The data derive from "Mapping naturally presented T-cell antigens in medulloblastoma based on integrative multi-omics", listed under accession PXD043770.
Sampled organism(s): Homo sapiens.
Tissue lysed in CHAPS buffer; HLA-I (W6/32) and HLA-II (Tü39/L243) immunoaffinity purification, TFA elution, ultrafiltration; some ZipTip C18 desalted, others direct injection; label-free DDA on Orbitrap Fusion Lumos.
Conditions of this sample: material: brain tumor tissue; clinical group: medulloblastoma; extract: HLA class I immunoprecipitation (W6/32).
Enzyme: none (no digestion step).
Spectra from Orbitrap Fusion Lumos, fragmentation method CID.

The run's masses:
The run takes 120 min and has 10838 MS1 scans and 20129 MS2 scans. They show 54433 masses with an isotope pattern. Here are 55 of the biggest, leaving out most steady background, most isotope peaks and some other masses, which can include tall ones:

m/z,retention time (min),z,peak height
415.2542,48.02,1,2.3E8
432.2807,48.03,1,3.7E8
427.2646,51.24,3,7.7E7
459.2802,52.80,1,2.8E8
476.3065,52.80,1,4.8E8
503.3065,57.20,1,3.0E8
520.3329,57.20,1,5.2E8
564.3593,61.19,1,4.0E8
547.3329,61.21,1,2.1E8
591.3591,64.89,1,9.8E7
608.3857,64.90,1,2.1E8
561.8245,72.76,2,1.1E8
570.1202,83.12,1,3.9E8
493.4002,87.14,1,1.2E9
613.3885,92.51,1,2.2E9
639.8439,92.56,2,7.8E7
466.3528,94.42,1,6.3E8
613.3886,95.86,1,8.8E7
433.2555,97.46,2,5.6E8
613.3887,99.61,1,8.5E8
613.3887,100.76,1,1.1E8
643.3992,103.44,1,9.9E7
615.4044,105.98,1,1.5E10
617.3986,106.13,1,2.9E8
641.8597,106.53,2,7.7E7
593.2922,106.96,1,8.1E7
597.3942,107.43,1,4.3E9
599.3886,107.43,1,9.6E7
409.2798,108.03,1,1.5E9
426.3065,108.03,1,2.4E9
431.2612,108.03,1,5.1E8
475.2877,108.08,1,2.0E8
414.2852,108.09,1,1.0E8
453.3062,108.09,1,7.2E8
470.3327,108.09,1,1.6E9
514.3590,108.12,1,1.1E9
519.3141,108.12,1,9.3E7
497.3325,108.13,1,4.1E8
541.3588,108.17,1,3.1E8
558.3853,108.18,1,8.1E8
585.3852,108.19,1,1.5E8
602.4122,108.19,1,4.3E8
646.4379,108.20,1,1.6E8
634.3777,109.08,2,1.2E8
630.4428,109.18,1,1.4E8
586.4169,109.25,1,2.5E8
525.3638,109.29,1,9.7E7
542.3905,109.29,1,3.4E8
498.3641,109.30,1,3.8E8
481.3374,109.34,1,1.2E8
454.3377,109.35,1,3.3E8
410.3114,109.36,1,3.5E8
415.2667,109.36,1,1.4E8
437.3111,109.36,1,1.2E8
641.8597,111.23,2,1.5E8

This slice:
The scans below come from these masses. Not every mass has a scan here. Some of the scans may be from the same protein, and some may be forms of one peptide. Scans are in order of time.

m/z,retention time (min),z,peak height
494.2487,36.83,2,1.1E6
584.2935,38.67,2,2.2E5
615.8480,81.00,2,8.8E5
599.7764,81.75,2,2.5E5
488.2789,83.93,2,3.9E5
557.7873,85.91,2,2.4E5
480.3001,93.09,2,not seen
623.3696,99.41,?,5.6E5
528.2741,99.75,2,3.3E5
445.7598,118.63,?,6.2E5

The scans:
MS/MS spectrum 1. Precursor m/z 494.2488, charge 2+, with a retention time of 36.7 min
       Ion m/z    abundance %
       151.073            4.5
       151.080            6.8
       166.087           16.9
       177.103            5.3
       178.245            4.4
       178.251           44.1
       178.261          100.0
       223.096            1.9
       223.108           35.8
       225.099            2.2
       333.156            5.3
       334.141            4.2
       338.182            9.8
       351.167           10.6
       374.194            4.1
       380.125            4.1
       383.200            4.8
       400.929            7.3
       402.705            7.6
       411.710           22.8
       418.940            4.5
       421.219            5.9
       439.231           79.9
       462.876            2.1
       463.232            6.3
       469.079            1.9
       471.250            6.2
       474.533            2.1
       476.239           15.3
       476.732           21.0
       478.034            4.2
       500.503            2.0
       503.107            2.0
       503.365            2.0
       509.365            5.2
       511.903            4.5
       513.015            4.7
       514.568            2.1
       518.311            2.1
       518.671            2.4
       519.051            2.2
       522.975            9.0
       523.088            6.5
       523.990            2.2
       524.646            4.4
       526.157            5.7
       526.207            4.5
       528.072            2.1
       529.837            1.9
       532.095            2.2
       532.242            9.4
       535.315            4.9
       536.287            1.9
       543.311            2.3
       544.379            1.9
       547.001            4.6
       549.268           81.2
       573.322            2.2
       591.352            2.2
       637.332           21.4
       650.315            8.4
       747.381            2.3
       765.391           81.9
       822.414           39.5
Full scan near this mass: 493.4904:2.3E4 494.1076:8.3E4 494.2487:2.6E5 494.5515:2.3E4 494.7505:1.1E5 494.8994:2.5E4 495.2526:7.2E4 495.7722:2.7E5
Peak labels:
m/z 765.39: b7
m/z 549.27: y5
m/z 439.23: b4
m/z 822.41: b8
m/z 223.11: y2
m/z 411.71: b8++
m/z 637.33: b6
m/z 166.09: y1
m/z 351.17: y3
m/z 338.18: b3
m/z 532.24: y5-NH3
m/z 650.32: y6
m/z 402.71: b8-H2O++
m/z 421.22: b4-H2O
m/z 333.16: y3-H2O
m/z 383.20: b7++
m/z 334.14: y3-NH3
m/z 374.19: b7-H2O++
m/z 747.38: b7-H2O
m/z 225.10: b2
m/z 536.29: b5
Ranked matches:
  SHITPTQGF (99%)
Protein: ADP-ribosylation factor-like protein 3 (ARL3, P36405)

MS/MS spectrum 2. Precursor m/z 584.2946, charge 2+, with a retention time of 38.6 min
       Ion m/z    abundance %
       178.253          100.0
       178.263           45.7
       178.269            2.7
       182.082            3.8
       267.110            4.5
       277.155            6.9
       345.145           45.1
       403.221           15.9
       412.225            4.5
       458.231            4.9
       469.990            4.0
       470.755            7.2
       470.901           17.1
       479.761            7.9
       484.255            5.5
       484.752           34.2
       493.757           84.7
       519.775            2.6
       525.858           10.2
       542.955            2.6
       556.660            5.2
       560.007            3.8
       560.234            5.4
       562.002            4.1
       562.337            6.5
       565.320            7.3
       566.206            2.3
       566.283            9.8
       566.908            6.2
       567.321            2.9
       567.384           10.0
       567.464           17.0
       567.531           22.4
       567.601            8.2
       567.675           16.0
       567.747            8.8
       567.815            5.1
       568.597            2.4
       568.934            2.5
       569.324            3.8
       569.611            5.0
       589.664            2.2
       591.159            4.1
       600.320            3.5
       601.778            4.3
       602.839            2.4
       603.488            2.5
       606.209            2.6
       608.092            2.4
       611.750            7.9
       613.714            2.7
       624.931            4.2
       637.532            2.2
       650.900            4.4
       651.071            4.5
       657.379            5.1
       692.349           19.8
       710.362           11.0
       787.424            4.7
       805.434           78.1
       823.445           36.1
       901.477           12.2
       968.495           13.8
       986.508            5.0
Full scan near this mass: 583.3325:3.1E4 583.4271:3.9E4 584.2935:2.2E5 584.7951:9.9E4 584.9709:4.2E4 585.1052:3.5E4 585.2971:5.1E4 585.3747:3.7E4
Peak labels:
m/z 493.76: b8++
m/z 805.43: b7-H2O
m/z 345.15: y2
m/z 823.45: b7
m/z 484.75: b8-H2O++
m/z 692.35: b6-H2O
m/z 403.22: b7-H2O++
m/z 968.50: b8-H2O
m/z 901.48: y7
m/z 710.36: b6
m/z 277.16: int(LY)
m/z 986.51: b8
m/z 458.23: y3
m/z 412.23: b7++
m/z 267.11: b2
m/z 182.08: y1
m/z 519.78: y8++
Ranked matches:
  EHSRSILYY (98%)
Protein: Multimerin-1 (MMRN1, Q13201)

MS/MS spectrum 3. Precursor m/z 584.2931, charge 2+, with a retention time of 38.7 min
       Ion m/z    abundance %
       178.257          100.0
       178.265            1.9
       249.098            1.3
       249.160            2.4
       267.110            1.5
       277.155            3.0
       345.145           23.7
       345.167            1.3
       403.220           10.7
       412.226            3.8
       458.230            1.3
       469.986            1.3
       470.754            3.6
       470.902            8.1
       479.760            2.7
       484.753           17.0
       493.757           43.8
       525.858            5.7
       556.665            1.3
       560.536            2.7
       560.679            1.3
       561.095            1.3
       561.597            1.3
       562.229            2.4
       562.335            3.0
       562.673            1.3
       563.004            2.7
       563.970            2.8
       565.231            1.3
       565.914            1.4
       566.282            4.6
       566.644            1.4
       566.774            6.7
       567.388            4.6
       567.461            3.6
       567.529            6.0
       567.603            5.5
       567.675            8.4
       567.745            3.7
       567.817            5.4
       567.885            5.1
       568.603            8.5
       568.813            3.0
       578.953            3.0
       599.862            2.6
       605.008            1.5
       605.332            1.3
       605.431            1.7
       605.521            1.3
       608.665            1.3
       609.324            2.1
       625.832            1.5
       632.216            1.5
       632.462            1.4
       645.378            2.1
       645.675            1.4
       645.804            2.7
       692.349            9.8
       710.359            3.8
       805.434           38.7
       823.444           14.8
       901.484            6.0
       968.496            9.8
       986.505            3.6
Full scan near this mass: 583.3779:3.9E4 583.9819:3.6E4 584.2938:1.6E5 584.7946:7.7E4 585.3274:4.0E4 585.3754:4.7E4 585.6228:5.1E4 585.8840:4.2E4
Same precursor as scan 2 and at about the same time. The peaks in common include that scan's b6, b7, b7++, b8, b8++, y2, y3 and y7.
Peak labels:
m/z 493.76: b8++
m/z 805.43: b7-H2O
m/z 345.15: y2
m/z 484.75: b8-H2O++
m/z 823.44: b7
m/z 403.22: b7-H2O++
m/z 692.35: b6-H2O
m/z 968.50: b8-H2O
m/z 901.48: y7
m/z 412.23: b7++
m/z 710.36: b6
m/z 986.51: b8
m/z 277.16: int(LY)
m/z 249.16: int(LY-CO)
m/z 267.11: b2
m/z 249.10: b2-H2O
m/z 458.23: y3
Ranked matches:
  EHSRSILYY (98%)
Protein: Multimerin-1 (MMRN1, Q13201)

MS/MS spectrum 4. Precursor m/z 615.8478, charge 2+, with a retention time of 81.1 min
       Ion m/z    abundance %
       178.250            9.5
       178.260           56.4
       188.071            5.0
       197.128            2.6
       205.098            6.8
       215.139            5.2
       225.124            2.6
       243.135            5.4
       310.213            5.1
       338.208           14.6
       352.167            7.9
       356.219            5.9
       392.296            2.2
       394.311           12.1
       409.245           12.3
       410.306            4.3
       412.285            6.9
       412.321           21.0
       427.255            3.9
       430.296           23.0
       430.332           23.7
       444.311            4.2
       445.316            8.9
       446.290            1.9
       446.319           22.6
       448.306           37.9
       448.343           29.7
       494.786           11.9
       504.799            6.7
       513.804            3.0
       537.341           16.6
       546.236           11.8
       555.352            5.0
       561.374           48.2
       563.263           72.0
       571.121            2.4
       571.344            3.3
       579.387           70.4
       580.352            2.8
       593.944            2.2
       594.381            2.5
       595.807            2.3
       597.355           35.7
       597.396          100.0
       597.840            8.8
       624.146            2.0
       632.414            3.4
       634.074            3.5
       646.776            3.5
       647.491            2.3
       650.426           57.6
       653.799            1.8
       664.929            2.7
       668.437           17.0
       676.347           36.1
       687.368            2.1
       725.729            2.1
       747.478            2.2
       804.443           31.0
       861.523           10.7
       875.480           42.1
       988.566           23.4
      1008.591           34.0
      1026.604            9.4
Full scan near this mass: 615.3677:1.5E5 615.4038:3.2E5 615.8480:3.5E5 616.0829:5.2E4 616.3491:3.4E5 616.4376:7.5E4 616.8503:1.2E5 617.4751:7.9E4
Peak labels:
m/z 563.26: y4
m/z 650.43: b6-H2O
m/z 875.48: y7
m/z 676.35: y5
m/z 1008.59: b9-H2O
m/z 804.44: y6
m/z 988.57: y8
m/z 668.44: b6
m/z 537.34: b5-H2O
m/z 338.21: b3-H2O
m/z 409.25: b4-H2O
m/z 494.79: y8++
m/z 546.24: y4-NH3
m/z 861.52: b8-H2O
m/z 1026.60: b9
m/z 352.17: y2
m/z 205.10: y1
m/z 504.80: b9-H2O++
m/z 356.22: b3
m/z 243.14: b2
m/z 215.14: a2
m/z 555.35: b5
m/z 427.26: b4
m/z 513.80: b9++
m/z 225.12: b2-H2O
m/z 747.48: b7-H2O
Ranked matches:
  ELIAKIPNFW (99%)
Protein: Protein SET (SET, Q01105)

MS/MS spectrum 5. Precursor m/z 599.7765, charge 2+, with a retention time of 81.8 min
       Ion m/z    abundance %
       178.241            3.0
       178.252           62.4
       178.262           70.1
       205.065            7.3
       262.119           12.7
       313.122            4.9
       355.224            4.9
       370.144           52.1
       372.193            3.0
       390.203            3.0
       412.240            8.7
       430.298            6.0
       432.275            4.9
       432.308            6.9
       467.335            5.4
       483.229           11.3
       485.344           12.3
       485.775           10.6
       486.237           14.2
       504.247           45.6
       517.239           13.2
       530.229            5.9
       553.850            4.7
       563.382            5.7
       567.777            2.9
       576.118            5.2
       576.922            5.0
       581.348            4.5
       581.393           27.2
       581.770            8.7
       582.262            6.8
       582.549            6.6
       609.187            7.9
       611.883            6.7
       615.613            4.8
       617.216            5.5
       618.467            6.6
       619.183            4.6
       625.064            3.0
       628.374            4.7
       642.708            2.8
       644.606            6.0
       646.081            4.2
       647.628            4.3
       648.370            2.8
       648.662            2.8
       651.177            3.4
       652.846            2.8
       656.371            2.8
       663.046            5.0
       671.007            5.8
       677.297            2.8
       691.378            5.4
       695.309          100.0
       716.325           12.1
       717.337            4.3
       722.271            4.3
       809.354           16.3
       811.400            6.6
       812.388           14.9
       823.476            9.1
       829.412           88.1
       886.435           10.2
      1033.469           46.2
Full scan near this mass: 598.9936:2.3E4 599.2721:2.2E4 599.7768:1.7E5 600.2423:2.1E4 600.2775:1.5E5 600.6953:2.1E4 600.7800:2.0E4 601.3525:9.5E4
Peak labels:
m/z 695.31: y6
m/z 829.41: b7
m/z 370.14: y3
m/z 1033.47: b9
m/z 504.25: b4
m/z 809.35: y7
m/z 812.39: b7-NH3
m/z 486.24: b4-H2O
m/z 262.12: int(FN)
m/z 716.33: b6
m/z 483.23: y4
m/z 886.44: b8
m/z 205.07: int(GM(ox))
m/z 811.40: b7-H2O
m/z 530.23: int(PDIGM(ox))
m/z 313.12: y2
m/z 390.20: b3
m/z 372.19: b3-H2O
m/z 567.78: p-CH4SO++
m/z 677.30: y6-H2O
Ranked matches:
  EIFNPDIGM(ox)F (99%)
Protein: Ubiquitin-protein ligase E3A (UBE3A, Q05086)

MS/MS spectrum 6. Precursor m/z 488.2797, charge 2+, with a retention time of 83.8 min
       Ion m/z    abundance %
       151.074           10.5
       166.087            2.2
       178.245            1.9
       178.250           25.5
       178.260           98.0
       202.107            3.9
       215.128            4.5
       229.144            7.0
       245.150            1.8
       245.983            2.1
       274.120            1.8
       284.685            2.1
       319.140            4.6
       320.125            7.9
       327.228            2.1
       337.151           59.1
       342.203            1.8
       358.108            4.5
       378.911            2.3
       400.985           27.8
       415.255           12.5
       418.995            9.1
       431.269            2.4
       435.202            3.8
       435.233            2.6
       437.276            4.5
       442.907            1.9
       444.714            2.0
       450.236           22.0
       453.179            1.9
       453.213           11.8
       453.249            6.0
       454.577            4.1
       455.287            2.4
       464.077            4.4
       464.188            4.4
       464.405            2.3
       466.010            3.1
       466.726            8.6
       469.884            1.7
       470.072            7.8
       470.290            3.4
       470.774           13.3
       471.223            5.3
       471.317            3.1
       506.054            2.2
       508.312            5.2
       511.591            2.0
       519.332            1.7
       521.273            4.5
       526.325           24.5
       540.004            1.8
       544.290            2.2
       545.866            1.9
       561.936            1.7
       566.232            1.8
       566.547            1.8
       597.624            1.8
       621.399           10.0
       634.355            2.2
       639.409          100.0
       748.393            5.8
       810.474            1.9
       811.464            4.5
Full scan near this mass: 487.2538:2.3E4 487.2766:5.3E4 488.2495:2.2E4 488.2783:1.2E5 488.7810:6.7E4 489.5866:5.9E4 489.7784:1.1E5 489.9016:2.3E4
Peak labels:
m/z 639.41: b6
m/z 337.15: y3
m/z 526.33: b5
m/z 450.24: y4
m/z 621.40: b6-H2O
m/z 320.13: y3-NH3
m/z 508.31: b5-H2O
m/z 319.14: y3-H2O
m/z 521.27: y5
m/z 437.28: b4-H2O
m/z 455.29: b4
m/z 634.36: y6
m/z 166.09: y1
m/z 810.47: b8
m/z 342.20: b3
Ranked matches:
  EVILAIGNF (99%)
Protein: Disheveled-associated activator of morphogenesis 2 (DAAM2, Q86T65)

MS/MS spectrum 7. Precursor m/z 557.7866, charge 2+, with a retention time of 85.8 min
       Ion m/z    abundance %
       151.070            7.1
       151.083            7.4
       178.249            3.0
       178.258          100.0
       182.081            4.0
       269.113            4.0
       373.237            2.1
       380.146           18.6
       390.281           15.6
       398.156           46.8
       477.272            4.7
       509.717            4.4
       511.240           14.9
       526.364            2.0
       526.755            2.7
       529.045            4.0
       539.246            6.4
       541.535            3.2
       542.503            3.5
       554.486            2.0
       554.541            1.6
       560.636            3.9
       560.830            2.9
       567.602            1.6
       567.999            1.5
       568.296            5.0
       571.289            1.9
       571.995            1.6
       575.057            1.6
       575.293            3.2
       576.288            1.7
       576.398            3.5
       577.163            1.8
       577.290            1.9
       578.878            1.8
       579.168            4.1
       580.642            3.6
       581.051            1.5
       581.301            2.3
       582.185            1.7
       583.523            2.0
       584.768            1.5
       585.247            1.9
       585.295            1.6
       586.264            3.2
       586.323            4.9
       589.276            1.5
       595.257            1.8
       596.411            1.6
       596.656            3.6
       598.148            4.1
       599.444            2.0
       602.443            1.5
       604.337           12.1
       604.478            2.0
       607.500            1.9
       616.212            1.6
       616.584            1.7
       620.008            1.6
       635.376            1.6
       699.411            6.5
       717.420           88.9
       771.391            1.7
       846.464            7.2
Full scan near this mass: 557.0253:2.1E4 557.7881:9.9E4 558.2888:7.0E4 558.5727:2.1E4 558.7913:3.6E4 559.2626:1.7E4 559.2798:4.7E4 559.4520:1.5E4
Peak labels:
m/z 717.42: b6
m/z 398.16: y3
m/z 380.15: y3-H2O
m/z 511.24: y4
m/z 604.34: b5
m/z 846.46: b7
m/z 699.41: b6-H2O
m/z 586.32: b5-H2O
m/z 182.08: y1
m/z 269.11: y2
m/z 771.39: y6
Ranked matches:
  ETIFLLESY (99%)
Protein: DNA-directed RNA polymerase III subunit RPC3 (POLR3C, Q9BUI4)

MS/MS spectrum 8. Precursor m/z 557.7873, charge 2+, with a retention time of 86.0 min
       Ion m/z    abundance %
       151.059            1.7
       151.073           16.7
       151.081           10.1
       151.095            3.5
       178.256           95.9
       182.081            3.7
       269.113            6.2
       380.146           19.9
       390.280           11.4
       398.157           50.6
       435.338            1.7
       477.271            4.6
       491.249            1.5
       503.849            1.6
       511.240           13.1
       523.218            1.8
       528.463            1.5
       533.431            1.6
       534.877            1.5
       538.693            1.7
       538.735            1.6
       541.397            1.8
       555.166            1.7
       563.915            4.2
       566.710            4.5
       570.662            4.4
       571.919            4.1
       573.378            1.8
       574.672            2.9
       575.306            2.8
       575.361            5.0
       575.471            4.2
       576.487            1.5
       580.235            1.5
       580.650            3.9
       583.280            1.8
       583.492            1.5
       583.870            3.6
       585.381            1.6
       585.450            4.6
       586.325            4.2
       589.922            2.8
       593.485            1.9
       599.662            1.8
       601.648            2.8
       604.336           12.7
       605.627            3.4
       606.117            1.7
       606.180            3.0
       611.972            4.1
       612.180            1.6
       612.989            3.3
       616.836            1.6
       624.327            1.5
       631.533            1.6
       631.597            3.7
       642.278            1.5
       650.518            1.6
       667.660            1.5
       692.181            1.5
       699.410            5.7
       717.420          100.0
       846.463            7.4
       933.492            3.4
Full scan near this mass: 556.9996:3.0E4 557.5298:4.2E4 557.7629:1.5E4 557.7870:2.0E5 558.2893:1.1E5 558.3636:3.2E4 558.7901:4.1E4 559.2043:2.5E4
Same precursor as scan 7 and at about the same time. Shared peaks include scan 7's b5, b6, b7, y1, y2, y3 and y4.
Peak labels:
m/z 717.42: b6
m/z 398.16: y3
m/z 380.15: y3-H2O
m/z 511.24: y4
m/z 604.34: b5
m/z 846.46: b7
m/z 269.11: y2
m/z 699.41: b6-H2O
m/z 586.33: b5-H2O
m/z 182.08: y1
m/z 933.49: b8
m/z 491.25: b4
m/z 624.33: y5
Ranked matches:
  ETIFLLESY (99%)
Protein: DNA-directed RNA polymerase III subunit RPC3 (POLR3C, Q9BUI4)

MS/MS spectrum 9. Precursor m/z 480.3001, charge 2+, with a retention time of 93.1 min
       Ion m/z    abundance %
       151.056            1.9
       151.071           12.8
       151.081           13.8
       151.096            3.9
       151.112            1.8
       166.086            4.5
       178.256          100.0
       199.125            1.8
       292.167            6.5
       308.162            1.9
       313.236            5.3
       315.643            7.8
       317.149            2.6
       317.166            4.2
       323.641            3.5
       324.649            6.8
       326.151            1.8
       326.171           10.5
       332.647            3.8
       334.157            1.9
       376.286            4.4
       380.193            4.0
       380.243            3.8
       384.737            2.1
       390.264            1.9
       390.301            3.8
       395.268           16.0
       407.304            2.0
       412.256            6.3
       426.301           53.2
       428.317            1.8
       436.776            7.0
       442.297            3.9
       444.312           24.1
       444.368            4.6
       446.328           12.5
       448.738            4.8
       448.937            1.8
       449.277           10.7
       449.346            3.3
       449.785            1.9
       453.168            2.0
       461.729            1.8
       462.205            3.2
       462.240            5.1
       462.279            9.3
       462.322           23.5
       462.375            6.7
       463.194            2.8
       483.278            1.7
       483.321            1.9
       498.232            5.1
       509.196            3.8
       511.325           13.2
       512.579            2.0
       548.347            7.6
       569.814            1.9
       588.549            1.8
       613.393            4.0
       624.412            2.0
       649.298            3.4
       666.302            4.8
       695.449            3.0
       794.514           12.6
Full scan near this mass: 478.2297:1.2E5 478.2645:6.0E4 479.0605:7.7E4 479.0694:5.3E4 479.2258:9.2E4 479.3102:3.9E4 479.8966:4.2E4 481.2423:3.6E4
Peak labels:
m/z 511.33: b6
m/z 794.51: b9
m/z 449.28: y4
m/z 548.35: y5
m/z 412.26: b5
m/z 166.09: y1
m/z 695.45: b8
m/z 624.41: b7
Ranked matches:
  AVIGAVLAVF (85%)
Protein: Platelet glycoprotein 4 (CD36, P16671)

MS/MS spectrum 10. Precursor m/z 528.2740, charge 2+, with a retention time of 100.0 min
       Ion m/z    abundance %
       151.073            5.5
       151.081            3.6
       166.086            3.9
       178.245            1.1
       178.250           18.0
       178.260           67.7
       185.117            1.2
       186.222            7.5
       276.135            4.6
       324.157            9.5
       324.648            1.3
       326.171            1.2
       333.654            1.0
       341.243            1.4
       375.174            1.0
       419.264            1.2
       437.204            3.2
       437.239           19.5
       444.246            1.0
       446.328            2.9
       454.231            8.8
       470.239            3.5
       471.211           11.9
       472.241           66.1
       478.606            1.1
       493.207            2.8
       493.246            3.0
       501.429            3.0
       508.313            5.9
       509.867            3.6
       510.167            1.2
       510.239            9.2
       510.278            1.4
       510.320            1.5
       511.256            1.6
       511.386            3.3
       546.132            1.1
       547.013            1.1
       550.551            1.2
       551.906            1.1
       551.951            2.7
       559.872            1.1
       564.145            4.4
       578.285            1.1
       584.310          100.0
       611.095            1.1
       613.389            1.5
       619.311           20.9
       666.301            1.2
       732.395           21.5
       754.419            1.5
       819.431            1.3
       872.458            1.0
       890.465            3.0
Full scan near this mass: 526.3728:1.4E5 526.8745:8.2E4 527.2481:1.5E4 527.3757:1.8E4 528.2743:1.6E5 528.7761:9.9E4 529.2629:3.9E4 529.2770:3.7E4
Peak labels:
m/z 584.31: y5
m/z 472.24: b5
m/z 732.40: b7
m/z 619.31: b6
m/z 437.24: y4
m/z 324.16: y3
m/z 454.23: b5-H2O
m/z 166.09: y1
m/z 890.47: b9
m/z 754.42: y7
m/z 819.43: b8
m/z 444.25: a5
m/z 872.46: b9-H2O
Ranked matches:
  DSVGLFLSAF (99%)
Protein: Tapasin (TAPBP, O15533)

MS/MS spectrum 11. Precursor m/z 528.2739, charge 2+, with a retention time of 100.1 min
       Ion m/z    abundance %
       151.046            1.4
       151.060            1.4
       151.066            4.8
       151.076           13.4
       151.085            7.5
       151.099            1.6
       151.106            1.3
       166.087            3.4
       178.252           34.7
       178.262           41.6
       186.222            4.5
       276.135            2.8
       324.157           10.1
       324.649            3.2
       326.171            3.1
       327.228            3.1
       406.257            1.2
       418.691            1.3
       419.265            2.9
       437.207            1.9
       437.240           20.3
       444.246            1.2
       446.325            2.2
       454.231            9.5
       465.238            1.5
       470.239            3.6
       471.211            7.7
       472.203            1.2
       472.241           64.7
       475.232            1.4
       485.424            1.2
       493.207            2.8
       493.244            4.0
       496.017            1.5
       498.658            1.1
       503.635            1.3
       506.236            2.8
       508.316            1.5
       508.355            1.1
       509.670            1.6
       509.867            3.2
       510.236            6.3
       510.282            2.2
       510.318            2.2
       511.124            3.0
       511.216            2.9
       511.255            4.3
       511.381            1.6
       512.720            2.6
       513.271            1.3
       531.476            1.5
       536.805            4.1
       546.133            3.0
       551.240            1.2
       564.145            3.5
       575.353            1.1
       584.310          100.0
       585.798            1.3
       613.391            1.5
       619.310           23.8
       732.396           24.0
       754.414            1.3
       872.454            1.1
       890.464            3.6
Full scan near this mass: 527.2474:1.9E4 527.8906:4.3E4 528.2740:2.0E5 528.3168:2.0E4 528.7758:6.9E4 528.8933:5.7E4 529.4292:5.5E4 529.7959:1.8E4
Same precursor as scan 10 and at about the same time. Recurring here: scan 10's b6, b7, b9, y1, y3, y4, y5 and y7.
Peak labels:
m/z 584.31: y5
m/z 472.24: b5
m/z 732.40: b7
m/z 619.31: b6
m/z 437.24: y4
m/z 324.16: y3
m/z 454.23: b5-H2O
m/z 890.46: b9
m/z 166.09: y1
m/z 754.41: y7
m/z 444.25: a5
m/z 872.45: b9-H2O
Ranked matches:
  DSVGLFLSAF (99%)
Protein: Tapasin (TAPBP, O15533)

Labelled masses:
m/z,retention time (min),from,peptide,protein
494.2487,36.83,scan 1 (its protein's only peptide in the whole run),SHITPTQGF,ARL3 (rests on one peptide)
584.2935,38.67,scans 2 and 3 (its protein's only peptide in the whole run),EHSRSILYY,MMRN1 (rests on one peptide)
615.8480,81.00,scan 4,ELIAKIPNFW,SET
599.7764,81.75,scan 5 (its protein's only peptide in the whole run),EIFNPDIGM(ox)F,UBE3A (rests on one peptide)
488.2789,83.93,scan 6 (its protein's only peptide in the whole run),EVILAIGNF,DAAM2 (rests on one peptide)
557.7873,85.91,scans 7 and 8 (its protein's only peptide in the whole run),ETIFLLESY,POLR3C (rests on one peptide)
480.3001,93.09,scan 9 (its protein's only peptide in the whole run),AVIGAVLAVF,CD36 (rests on one peptide)
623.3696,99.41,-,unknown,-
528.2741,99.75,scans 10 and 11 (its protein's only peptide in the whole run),DSVGLFLSAF,TAPBP (rests on one peptide)
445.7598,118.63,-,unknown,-